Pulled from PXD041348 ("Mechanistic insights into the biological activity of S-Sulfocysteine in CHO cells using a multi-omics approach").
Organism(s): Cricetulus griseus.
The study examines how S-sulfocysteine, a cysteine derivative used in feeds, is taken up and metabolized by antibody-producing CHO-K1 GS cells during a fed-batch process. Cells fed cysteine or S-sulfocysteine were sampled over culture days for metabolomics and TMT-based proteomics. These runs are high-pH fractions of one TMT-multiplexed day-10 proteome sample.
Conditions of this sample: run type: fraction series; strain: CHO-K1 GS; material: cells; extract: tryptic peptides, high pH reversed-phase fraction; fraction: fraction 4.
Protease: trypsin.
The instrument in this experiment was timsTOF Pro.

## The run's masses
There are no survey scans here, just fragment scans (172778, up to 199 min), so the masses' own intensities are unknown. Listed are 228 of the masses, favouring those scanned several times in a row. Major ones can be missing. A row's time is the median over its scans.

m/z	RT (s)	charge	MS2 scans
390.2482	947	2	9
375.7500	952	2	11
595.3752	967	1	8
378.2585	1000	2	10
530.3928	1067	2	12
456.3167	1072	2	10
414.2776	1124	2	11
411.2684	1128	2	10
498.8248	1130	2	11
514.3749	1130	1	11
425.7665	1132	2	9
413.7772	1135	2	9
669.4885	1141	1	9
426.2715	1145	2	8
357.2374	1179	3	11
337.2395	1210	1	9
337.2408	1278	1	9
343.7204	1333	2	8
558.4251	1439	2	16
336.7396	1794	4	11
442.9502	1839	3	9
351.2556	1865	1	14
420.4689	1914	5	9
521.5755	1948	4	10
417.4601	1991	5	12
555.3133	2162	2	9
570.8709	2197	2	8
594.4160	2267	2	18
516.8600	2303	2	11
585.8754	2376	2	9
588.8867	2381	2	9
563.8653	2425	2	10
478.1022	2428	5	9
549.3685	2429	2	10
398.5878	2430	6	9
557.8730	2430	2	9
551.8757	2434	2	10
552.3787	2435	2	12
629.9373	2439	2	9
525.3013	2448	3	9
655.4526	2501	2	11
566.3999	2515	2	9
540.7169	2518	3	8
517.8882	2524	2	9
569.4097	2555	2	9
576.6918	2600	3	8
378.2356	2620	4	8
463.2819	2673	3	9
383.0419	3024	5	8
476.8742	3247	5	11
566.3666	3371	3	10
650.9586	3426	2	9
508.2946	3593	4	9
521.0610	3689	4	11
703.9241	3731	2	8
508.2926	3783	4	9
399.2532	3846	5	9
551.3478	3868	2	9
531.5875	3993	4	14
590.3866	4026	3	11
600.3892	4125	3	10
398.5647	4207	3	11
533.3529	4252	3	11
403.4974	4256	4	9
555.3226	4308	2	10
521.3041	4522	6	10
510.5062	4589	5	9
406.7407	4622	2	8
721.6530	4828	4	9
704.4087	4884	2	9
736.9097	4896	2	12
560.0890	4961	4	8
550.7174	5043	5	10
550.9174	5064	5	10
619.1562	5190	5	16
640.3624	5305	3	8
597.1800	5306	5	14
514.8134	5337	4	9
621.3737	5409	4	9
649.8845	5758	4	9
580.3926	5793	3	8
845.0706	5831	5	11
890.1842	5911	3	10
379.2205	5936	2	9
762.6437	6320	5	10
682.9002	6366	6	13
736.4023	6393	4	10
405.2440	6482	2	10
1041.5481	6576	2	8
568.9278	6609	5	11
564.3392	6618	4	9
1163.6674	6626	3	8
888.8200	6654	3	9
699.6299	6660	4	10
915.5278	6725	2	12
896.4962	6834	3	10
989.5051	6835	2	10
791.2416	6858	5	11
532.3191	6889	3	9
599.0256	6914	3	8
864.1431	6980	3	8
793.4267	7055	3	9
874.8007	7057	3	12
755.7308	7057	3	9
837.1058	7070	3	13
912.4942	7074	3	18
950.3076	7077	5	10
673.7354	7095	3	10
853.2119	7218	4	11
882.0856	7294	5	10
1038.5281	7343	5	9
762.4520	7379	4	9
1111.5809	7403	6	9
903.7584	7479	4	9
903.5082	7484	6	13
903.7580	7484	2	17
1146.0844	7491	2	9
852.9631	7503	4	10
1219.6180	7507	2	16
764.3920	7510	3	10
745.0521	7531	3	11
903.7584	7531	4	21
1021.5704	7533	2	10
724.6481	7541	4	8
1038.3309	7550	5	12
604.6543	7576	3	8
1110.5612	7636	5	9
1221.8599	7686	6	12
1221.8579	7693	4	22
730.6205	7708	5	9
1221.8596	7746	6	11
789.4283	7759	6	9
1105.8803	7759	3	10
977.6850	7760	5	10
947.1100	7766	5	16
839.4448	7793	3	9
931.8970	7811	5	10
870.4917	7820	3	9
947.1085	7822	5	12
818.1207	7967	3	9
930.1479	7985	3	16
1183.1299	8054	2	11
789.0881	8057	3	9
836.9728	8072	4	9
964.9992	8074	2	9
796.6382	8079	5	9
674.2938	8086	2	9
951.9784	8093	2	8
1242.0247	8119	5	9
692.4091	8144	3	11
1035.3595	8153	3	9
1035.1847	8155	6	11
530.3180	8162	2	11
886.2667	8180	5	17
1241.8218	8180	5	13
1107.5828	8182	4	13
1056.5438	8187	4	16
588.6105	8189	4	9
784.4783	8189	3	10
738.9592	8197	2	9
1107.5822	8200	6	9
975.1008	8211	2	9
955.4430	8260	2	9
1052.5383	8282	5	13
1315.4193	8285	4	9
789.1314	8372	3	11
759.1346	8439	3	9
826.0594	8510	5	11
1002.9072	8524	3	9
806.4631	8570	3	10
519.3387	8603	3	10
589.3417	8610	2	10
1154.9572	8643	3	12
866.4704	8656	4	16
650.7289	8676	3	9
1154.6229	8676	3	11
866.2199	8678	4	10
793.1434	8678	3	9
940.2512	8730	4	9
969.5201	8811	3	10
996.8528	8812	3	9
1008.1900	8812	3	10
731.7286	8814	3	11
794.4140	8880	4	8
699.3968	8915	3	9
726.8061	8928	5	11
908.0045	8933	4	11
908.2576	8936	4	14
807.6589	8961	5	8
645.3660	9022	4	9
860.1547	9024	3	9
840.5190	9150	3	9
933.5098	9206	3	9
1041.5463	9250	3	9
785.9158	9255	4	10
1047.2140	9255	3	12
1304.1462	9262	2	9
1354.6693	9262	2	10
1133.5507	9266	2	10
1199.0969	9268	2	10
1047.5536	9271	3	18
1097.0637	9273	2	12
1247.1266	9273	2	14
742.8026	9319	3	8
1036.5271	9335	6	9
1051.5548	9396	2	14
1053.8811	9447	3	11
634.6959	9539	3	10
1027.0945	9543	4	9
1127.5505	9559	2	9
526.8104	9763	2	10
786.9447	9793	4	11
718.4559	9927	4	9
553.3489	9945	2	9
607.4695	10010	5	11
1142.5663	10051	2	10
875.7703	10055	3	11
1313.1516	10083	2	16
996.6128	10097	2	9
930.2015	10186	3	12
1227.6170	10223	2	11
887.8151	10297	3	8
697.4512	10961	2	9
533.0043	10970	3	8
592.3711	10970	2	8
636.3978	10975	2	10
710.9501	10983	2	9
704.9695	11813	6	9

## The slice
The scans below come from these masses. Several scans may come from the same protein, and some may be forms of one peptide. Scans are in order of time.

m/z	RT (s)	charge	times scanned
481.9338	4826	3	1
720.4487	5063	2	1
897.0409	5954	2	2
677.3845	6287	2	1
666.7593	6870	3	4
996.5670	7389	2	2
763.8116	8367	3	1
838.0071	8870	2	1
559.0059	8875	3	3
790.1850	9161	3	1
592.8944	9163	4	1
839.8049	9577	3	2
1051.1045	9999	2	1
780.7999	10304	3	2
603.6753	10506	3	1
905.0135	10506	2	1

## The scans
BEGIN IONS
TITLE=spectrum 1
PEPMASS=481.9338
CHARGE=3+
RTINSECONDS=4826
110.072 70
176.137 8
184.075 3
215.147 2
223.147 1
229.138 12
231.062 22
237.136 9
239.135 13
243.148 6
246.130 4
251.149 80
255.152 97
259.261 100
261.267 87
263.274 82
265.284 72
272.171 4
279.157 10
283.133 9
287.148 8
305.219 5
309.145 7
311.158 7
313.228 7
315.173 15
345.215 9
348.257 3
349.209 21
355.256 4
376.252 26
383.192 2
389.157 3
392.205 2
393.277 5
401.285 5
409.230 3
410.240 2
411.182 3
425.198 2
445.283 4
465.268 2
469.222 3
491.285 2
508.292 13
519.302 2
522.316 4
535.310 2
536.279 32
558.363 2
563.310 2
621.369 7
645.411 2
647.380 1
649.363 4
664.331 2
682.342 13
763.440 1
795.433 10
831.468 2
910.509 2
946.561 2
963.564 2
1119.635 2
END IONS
Putative IDs:
1) (+304.21)-AC(+57.02)ILC(+57.02)IHPR: near certain
Protein: Protein RRP5 homolog (Pdcd11, A0A061IFF9)
Identified fragments: 110.072 (H immonium) | 272.171 (y2) | 348.257 (a1) | 376.252 (b1) | 392.205 (y3-NH3) | 409.230 (y3) | 411.182 (internal C(+57.02)IH) | 508.292 (a2) | 522.316 (y4) | 536.279 (b2) | 621.369 (a3) | 649.363 (b3) | 682.342 (y5) | 795.433 (y6)

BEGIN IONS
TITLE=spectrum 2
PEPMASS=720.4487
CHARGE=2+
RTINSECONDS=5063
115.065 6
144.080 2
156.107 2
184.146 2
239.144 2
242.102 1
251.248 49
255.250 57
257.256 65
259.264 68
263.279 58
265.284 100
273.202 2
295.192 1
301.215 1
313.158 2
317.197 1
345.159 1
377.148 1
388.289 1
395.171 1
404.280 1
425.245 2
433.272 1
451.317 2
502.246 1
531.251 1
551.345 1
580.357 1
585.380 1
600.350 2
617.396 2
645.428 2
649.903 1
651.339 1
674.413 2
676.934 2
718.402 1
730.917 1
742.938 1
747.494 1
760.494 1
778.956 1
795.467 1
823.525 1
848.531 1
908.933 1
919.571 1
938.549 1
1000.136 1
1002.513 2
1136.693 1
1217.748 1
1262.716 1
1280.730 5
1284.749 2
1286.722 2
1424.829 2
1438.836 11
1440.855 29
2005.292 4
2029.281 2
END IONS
Putative IDs: not identified

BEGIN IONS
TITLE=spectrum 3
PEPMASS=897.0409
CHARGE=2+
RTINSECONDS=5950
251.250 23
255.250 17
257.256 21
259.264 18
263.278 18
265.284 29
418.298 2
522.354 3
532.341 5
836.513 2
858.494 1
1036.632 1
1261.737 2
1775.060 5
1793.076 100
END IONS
Putative IDs:
1) (+304.21)-LNPQTVNSIAK(+304.21): very likely
Protein: Sorcin (SRI, P05044)
Identified fragments: 418.298 (b1) | 522.354 (y2) | 532.341 (b2) | 836.513 (y5) | 858.494 (b5) | 1036.632 (y7) | 1261.737 (y9) | 1793.076 (prec)

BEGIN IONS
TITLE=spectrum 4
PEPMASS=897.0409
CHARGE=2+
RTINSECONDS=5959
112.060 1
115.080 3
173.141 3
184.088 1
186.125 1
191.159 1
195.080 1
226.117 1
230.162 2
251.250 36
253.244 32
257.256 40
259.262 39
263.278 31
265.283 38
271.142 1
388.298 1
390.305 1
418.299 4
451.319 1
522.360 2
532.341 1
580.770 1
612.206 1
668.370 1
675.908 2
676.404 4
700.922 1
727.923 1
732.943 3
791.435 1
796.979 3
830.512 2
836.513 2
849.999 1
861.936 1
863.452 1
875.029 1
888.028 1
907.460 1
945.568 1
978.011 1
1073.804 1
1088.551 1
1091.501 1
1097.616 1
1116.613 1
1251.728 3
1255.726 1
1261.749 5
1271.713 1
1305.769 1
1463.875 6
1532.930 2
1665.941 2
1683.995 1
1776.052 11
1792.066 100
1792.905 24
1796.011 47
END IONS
Same precursor as scan 3 and at about the same time. Shared peaks include that scan's b1, b2, y2, y5 and y9.
Putative IDs:
1) (+304.21)-LNPQTVNSIAK(+304.21): very likely
Protein: Sorcin (SRI, P05044)
Identified fragments: 390.305 (a1) | 418.299 (b1) | 451.319 (y1) | 522.360 (y2) | 532.341 (b2) | 836.513 (y5) | 888.028 (prec-H2O^2) | 1261.749 (y9) | 1271.713 (b9)

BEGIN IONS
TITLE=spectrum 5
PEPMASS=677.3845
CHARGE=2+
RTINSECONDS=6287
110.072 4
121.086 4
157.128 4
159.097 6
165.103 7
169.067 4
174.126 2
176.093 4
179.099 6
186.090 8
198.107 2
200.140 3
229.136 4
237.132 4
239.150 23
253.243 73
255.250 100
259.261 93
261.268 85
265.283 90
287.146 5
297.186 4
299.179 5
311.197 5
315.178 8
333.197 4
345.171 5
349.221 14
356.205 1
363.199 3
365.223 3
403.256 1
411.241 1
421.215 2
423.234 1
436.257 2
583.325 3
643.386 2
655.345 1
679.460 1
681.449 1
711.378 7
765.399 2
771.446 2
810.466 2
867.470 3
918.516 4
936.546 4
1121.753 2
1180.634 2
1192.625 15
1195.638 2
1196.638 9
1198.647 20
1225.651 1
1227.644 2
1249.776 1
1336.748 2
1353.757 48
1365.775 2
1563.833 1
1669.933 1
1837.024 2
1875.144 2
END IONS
Putative IDs:
1) (+304.21)-MFQVGQALR: very likely
Protein: Protein RRP5 homolog (Pdcd11, A0A061IFF9)
Identified fragments: 436.257 (b1) | 583.325 (b2) | 643.386 (y6) | 711.378 (b3) | 771.446 (y7) | 810.466 (b4) | 867.470 (b5) | 918.516 (y8) | 1353.757 (prec)

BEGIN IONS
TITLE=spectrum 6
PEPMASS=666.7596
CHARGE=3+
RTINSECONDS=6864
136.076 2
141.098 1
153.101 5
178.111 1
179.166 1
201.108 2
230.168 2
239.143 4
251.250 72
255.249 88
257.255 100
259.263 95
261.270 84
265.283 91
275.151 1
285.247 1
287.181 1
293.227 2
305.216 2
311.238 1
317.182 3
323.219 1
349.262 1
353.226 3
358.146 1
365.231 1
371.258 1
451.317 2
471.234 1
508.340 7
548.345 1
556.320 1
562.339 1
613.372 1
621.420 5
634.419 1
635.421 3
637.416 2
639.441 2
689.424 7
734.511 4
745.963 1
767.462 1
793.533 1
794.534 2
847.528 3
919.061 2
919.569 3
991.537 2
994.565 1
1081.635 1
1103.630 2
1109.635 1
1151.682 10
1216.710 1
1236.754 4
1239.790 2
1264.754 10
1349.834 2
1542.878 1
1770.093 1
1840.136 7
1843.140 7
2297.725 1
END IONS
Putative IDs:
1) (+304.21)-GK(+304.21)PMELIIGK(+304.21): very likely
Protein: AH receptor-interacting protein (Aip, G3I3Z1)
Identified fragments: 305.216 (whole tag) | 451.317 (y1) | 508.340 (y2) | 621.420 (y3) | 689.424 (b7^2) | 734.511 (y4) | 745.963 (b8^2) | 794.534 (b2) | 1151.682 (b5) | 1236.754 (a6) | 1264.754 (b6)

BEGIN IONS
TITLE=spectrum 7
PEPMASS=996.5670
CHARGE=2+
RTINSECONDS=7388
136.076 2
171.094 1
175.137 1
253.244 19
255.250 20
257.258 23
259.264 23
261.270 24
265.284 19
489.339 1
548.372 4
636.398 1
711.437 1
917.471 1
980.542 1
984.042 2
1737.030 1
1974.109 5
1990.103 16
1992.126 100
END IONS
Putative IDs:
1) (+304.21)-AIFENTLSTYPK(+304.21): very likely
Protein: Protein RRP5 homolog (Pdcd11, A0A061IFF9)
Identified fragments: 136.076 (Y immonium) | 489.339 (b2) | 548.372 (y2) | 636.398 (b3) | 711.437 (y3) | 980.542 (b6) | 1992.126 (prec)

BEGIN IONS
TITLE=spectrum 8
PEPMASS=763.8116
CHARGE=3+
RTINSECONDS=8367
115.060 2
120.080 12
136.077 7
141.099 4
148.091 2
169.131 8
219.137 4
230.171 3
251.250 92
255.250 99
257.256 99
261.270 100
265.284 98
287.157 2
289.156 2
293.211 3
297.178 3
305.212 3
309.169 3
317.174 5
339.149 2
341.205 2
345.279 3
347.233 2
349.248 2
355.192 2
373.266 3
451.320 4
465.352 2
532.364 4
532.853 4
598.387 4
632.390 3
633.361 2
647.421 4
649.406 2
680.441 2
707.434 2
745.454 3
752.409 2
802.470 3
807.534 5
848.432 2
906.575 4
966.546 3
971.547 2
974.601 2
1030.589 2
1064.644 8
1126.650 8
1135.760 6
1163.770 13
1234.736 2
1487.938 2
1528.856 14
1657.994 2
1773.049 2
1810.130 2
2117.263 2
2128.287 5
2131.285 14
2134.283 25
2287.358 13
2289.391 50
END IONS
Putative IDs:
1) (+304.21)-VLDK(+304.21)VPVQGFFK(+304.21): very likely
Protein: Protein RRP5 homolog (Pdcd11, A0A061IFF9)
Identified fragments: 120.080 (F immonium) | 305.212 (whole tag) | 451.320 (y1) | 532.853 (b4^2) | 598.387 (y2) | 632.390 (b3) | 680.441 (b7^2) | 745.454 (y3) | 802.470 (y4) | 1126.650 (y7) | 1135.760 (a5) | 1163.770 (b5) | 1487.938 (b8) | 1773.049 (y10)

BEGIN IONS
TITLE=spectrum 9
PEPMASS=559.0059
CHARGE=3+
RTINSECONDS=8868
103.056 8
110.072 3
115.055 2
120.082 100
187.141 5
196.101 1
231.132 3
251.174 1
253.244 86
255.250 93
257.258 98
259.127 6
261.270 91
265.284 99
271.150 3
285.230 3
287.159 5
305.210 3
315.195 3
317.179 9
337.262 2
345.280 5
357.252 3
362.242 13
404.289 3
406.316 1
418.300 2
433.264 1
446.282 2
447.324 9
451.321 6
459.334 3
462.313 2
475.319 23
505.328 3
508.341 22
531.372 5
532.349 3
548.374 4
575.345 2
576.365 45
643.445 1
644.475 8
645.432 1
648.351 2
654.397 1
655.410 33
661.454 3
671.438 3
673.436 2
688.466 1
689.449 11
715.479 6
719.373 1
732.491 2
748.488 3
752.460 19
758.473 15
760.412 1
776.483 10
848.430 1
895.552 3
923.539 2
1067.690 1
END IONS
Putative IDs:
1) (+304.21)-GLTISFPFGK(+304.21): near certain
Protein: Protein RRP5 homolog (Pdcd11, A0A061IFF9)
Identified fragments: 120.082 (F immonium) | 447.324 (a2) | 451.321 (y1) | 475.319 (b2) | 508.341 (y2) | 548.374 (a3) | 576.365 (b3) | 655.410 (y3) | 661.454 (a4) | 671.438 (b4-H2O) | 689.449 (b4) | 748.488 (a5) | 752.460 (y4) | 758.473 (b5-H2O) | 776.483 (b5) | 895.552 (a6) | 923.539 (b6)

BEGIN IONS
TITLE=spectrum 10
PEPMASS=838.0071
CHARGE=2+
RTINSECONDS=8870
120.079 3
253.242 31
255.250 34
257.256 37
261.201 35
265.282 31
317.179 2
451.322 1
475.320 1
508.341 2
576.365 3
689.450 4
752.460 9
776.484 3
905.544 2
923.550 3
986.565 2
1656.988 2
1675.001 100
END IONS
Same neutral mass as scan 9, in a different charge state and at about the same time. Recurring here: scan 9's b2, b3, b4, b5, b6, y1, y2 and y4.
Putative IDs:
1) (+304.21)-GLTISFPFGK(+304.21): very likely
Protein: Protein RRP5 homolog (Pdcd11, A0A061IFF9)
Identified fragments: 120.079 (F immonium) | 451.322 (y1) | 475.320 (b2) | 508.341 (y2) | 576.365 (b3) | 689.450 (b4) | 752.460 (y4) | 776.484 (b5) | 905.544 (b6-H2O) | 923.550 (b6) | 986.565 (y6) | 1675.001 (prec)

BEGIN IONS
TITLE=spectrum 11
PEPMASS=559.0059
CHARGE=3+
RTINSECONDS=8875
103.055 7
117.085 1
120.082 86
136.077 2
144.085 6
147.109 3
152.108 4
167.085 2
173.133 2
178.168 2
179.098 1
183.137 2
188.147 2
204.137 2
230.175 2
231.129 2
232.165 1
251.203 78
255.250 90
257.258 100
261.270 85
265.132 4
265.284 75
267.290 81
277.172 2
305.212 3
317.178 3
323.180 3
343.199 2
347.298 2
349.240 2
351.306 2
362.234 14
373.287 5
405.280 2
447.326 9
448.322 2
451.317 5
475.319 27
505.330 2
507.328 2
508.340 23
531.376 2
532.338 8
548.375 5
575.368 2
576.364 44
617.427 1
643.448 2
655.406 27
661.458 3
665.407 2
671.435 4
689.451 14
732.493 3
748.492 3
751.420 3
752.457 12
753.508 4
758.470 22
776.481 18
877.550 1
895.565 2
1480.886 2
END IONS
The same precursor as scan 9 and at about the same time. The peaks in common include scan 9's b2, b3, b4, b5, y1, y2, y3 and y4.
Putative IDs:
1) (+304.21)-GLTISFPFGK(+304.21): near certain
Protein: Protein RRP5 homolog (Pdcd11, A0A061IFF9)
Identified fragments: 120.082 (F immonium) | 305.212 (whole tag) | 362.234 (b1) | 447.326 (a2) | 451.317 (y1) | 475.319 (b2) | 508.340 (y2) | 548.375 (a3) | 576.364 (b3) | 655.406 (y3) | 661.458 (a4) | 671.435 (b4-H2O) | 689.451 (b4) | 752.457 (y4) | 758.470 (b5-H2O) | 776.481 (b5)

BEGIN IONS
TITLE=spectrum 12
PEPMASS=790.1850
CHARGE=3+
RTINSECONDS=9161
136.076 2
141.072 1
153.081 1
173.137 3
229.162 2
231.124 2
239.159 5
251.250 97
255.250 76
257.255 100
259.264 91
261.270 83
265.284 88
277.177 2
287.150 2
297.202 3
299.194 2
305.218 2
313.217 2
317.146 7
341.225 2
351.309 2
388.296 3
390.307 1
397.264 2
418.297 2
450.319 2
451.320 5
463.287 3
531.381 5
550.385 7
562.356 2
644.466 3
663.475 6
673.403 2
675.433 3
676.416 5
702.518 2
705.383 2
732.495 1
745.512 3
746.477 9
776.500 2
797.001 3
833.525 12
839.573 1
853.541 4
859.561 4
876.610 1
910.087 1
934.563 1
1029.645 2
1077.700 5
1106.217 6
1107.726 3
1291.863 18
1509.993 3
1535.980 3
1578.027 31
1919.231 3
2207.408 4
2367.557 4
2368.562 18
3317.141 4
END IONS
Putative IDs:
1) (+304.21)-GTVLAIK(+304.21)PFGILVK(+304.21): very likely
Protein: Protein RRP5 homolog (Pdcd11, A0A061IFF9)
Identified fragments: 451.320 (y1) | 463.287 (b2) | 550.385 (y2) | 562.356 (b3) | 663.475 (y3) | 675.433 (b4) | 746.477 (b5) | 797.001 (b10^2) | 853.541 (b11^2) | 859.561 (b6) | 910.087 (b12^2) | 1077.700 (y7) | 1291.863 (b7) | 1509.993 (y8) | 1535.980 (b9) | 2368.562 (prec)
Probably mixed in: (+304.21)-LLLTPWVK(+304.21), charge 2, m/z 789.52; its peaks: 531.381 (b2) | 644.466 (b3) | 745.512 (b4) | 833.525 (y4) | 934.563 (y5)

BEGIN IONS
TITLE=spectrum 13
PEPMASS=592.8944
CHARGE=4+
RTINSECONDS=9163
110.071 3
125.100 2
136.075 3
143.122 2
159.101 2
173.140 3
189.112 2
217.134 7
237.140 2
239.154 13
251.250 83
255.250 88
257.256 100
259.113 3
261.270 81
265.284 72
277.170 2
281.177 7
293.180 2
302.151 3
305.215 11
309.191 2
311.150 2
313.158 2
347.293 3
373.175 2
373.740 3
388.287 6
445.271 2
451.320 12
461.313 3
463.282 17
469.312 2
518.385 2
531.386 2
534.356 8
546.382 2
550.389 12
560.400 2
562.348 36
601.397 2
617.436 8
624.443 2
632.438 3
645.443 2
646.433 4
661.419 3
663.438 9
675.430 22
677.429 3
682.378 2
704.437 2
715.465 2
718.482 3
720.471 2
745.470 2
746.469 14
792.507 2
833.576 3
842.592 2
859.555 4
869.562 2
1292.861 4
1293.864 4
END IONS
Same neutral mass as scan 12, at another charge and at about the same time. Shared peaks include scan 12's b2, b3, b4, b5, b6, y1 and y2.
Putative IDs:
1) (+304.21)-GTVLAIK(+304.21)PFGILVK(+304.21): near certain
Protein: Protein RRP5 homolog (Pdcd11, A0A061IFF9)
Identified fragments: 305.215 (whole tag) | 445.271 (b2-H2O) | 451.320 (y1) | 463.282 (b2) | 534.356 (a3) | 550.389 (y2) | 562.348 (b3) | 646.433 (b7^2) | 675.430 (b4) | 746.469 (b5) | 833.576 (y5) | 859.555 (b6)

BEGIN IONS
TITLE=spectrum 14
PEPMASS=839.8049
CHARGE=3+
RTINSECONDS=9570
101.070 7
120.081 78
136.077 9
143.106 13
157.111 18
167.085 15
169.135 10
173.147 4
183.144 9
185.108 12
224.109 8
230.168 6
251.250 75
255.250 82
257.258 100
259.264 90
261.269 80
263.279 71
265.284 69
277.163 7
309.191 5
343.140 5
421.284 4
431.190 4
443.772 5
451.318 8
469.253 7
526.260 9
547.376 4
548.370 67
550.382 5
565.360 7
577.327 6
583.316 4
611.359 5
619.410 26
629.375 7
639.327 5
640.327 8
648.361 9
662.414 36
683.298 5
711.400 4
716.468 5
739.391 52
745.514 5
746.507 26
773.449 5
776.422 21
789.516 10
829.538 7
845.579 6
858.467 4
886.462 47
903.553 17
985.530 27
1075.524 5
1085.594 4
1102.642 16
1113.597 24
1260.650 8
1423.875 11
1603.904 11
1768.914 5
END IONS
Putative IDs:
1) (+304.21)-DYGVFVQFPSGLNGLAPK(+304.21): near certain
Protein: Protein RRP5 homolog (Pdcd11, A0A061IFF9)
Identified fragments: 101.070 (Q immonium) | 120.081 (F immonium) | 136.077 (Y immonium) | 443.772 (y6-NH3^2) | 451.318 (y1) | 526.260 (internal PSGLNG) | 548.370 (y2) | 583.316 (b2) | 619.410 (y3) | 629.375 (y10^2) | 640.327 (b3) | 711.400 (a4) | 739.391 (b4) | 789.516 (y5) | 858.467 (a5) | 886.462 (b5) | 903.553 (y6) | 985.530 (b6) | 1085.594 (a7) | 1113.597 (b7) | 1260.650 (b8) | 1768.914 (b14-NH3)
Probably mixed in: (+304.21)-VLQALGSEPIQYAVPVVK(+304.21), charge 3, m/z 840.51; its peaks: 746.507 (y4) | 845.579 (y5) | 1102.642 (b8) | 1603.904 (b12)

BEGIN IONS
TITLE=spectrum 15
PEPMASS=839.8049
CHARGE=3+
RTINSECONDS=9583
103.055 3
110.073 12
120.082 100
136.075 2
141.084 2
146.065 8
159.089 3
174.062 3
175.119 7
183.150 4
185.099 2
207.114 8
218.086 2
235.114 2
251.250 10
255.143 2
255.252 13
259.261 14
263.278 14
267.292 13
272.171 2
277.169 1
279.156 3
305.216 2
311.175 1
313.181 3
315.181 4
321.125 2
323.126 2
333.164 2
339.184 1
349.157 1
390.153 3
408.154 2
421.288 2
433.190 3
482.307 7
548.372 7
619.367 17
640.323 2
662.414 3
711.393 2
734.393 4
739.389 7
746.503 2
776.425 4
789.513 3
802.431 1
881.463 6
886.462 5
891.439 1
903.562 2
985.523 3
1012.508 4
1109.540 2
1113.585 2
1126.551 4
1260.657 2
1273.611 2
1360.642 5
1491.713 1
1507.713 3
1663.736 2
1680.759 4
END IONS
Same precursor as scan 14 and at about the same time. Recurring here: that scan's b4, b5, b6, b7, b8, y2, y5 and y6.
Putative IDs:
1) (+304.21)-DYGVFVQFPSGLNGLAPK(+304.21): near certain
Protein: Protein RRP5 homolog (Pdcd11, A0A061IFF9)
Identified fragments: 120.082 (F immonium) | 136.075 (Y immonium) | 305.216 (whole tag) | 548.372 (y2) | 640.323 (b3) | 711.393 (a4) | 739.389 (b4) | 789.513 (y5) | 886.462 (b5) | 903.562 (y6) | 985.523 (b6) | 1113.585 (b7) | 1260.657 (b8)

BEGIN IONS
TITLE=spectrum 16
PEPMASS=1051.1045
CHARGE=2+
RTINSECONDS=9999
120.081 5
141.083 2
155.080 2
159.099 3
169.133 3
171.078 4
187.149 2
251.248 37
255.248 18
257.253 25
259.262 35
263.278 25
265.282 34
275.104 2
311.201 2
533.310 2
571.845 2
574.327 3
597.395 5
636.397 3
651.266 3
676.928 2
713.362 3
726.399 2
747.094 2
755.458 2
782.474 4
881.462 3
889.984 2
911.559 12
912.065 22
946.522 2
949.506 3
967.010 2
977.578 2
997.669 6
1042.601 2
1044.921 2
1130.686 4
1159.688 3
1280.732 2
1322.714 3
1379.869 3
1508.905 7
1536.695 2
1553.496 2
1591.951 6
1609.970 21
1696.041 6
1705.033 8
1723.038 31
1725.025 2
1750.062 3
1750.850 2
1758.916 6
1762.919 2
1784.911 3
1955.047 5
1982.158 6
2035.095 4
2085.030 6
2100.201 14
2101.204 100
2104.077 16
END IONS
Putative IDs:
1) (+304.21)-FK(+304.21)LPVWETIVC(+57.02)T: near certain
Protein: AH receptor-interacting protein (Aip, G3I3Z1)
Identified fragments: 120.081 (F immonium) | 911.559 (b10^2) | 912.065 (b10^2 13C) | 997.669 (b3) | 1042.601 (prec-NH3^2) | 1379.869 (b6) | 1508.905 (b7) | 1591.951 (b8-H2O) | 1609.970 (b8) | 1705.033 (b9-H2O) | 1723.038 (b9) | 1982.158 (b11) | 2101.204 (prec)

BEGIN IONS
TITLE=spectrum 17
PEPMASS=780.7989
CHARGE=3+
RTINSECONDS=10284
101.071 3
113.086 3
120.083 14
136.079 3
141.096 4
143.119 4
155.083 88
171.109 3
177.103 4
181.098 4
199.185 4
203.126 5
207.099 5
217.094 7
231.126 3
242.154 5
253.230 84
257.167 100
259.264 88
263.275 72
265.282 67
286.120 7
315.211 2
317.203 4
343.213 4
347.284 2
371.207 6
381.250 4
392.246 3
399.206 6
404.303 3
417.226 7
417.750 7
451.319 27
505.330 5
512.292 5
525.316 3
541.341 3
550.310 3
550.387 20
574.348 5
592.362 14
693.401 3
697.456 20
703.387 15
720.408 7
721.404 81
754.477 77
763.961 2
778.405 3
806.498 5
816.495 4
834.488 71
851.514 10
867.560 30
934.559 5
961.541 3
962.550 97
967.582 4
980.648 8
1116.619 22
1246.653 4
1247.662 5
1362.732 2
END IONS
Putative IDs:
1) (+304.21)-SLSEIQPGMLLIGFVK(+304.21): near certain
Protein: Protein RRP5 homolog (Pdcd11, A0A061IFF9)
Identified fragments: 101.071 (Q immonium) | 120.083 (F immonium) | 155.083 (internal PG) | 286.120 (internal PGM) | 392.246 (b1) | 399.206 (internal PGML) | 451.319 (y1) | 505.330 (b2) | 512.292 (internal PGMLL) | 550.387 (y2) | 574.348 (b3-H2O) | 592.362 (b3) | 697.456 (y3) | 703.387 (b4-H2O) | 721.404 (b4) | 754.477 (y4) | 806.498 (a5) | 834.488 (b5) | 867.560 (y5) | 962.550 (b6) | 980.648 (y6) | 1116.619 (b8) | 1247.662 (b9)

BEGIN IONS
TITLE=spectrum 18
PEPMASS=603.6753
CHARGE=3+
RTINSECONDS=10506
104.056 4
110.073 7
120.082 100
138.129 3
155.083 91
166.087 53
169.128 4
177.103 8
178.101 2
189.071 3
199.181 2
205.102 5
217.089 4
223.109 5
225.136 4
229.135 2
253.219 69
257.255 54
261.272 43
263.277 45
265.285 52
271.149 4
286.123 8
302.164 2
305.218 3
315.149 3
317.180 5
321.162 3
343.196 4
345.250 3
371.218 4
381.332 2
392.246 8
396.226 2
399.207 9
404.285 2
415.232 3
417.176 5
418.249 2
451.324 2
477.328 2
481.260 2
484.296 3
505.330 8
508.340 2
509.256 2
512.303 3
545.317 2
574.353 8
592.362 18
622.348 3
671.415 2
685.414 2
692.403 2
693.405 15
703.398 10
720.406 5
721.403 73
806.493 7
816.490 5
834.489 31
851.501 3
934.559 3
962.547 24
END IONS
Compared with scan 17, this peptide measures about 531.37 Da lighter. Shared peaks include that scan's b1, b2, b3, b4, b5 and b6. Shifted by that mass: scan 17's y3 to 166.087 (y1 here), y4 to 223.109 (y2 here).
Putative IDs:
1) (+304.21)-SLSEIQPGMLLIGF: near certain
Protein: Protein RRP5 homolog (Pdcd11, A0A061IFF9)
Identified fragments: 120.082 (F immonium) | 155.083 (internal PG) | 166.087 (y1) | 189.071 (internal GM) | 223.109 (y2) | 286.123 (internal PGM) | 392.246 (b1) | 396.226 (internal IQPG) | 399.207 (internal PGML) | 505.330 (b2) | 574.353 (b3-H2O) | 592.362 (b3) | 693.405 (y6) | 703.398 (b4-H2O) | 721.403 (b4) | 806.493 (a5) | 834.489 (b5) | 962.547 (b6)

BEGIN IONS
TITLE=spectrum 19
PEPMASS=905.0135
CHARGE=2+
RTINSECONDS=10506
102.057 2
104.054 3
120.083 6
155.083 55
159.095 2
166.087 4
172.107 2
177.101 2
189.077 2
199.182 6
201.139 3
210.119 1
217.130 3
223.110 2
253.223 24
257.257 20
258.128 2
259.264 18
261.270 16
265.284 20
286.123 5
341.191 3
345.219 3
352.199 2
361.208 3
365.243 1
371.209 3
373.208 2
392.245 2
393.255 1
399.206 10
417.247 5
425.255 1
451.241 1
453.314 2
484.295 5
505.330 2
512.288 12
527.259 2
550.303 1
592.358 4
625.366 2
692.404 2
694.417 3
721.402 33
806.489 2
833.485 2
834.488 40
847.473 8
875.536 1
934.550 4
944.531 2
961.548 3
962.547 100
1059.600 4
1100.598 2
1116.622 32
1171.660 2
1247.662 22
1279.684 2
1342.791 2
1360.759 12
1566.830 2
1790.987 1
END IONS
Same neutral mass as scan 18, at another charge and at about the same time. Recurring here: that scan's b1, b2, b3, b4, b5, b6, y1 and y2.
Putative IDs:
1) (+304.21)-SLSEIQPGMLLIGF: near certain
Protein: Protein RRP5 homolog (Pdcd11, A0A061IFF9)
Identified fragments: 104.054 (M immonium) | 120.083 (F immonium) | 155.083 (internal PG) | 166.087 (y1) | 223.110 (y2) | 286.123 (internal PGM) | 392.245 (b1) | 399.206 (internal PGML) | 505.330 (b2) | 512.288 (internal PGMLL) | 592.358 (b3) | 721.402 (b4) | 806.489 (a5) | 834.488 (b5) | 847.473 (y8) | 934.550 (a6) | 944.531 (b6-H2O) | 962.547 (b6) | 1059.600 (b7) | 1116.622 (b8) | 1247.662 (b9)

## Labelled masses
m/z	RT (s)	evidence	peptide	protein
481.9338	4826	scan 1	(+304.21)-AC(+57.02)ILC(+57.02)IHPR	Pdcd11
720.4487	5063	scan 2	unknown	-
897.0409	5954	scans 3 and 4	(+304.21)-LNPQTVNSIAK(+304.21)	SRI
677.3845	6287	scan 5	(+304.21)-MFQVGQALR	Pdcd11
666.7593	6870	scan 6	(+304.21)-GK(+304.21)PMELIIGK(+304.21)	Aip
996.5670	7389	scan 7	(+304.21)-AIFENTLSTYPK(+304.21)	Pdcd11
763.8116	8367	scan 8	(+304.21)-VLDK(+304.21)VPVQGFFK(+304.21)	Pdcd11
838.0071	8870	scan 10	(+304.21)-GLTISFPFGK(+304.21)	Pdcd11
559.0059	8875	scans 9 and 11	(+304.21)-GLTISFPFGK(+304.21)	Pdcd11
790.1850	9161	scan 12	(+304.21)-GTVLAIK(+304.21)PFGILVK(+304.21)	Pdcd11
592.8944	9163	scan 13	(+304.21)-GTVLAIK(+304.21)PFGILVK(+304.21)	Pdcd11
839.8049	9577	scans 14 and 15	(+304.21)-DYGVFVQFPSGLNGLAPK(+304.21)	Pdcd11
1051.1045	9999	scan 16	(+304.21)-FK(+304.21)LPVWETIVC(+57.02)T	Aip
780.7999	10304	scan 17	(+304.21)-SLSEIQPGMLLIGFVK(+304.21)	Pdcd11
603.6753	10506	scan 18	(+304.21)-SLSEIQPGMLLIGF	Pdcd11
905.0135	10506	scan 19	(+304.21)-SLSEIQPGMLLIGF	Pdcd11

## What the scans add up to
- Scans 1, 5, 7, 8, 9, 10, 11, 12, 13, 14, 15, 17, 18 and 19: 9 peptides of Protein RRP5 homolog (Pdcd11, A0A061IFF9). These scans cover residues 329-337, 367-378, 458-471, 722-737, 741-758, 1198-1206, 1247-1256 and 1781-1792 of its 1870 residues.
- Scans 6 and 16: 2 peptides of AH receptor-interacting protein (Aip, G3I3Z1). These scans cover residues 57-66 and 68-79 of its 330 residues.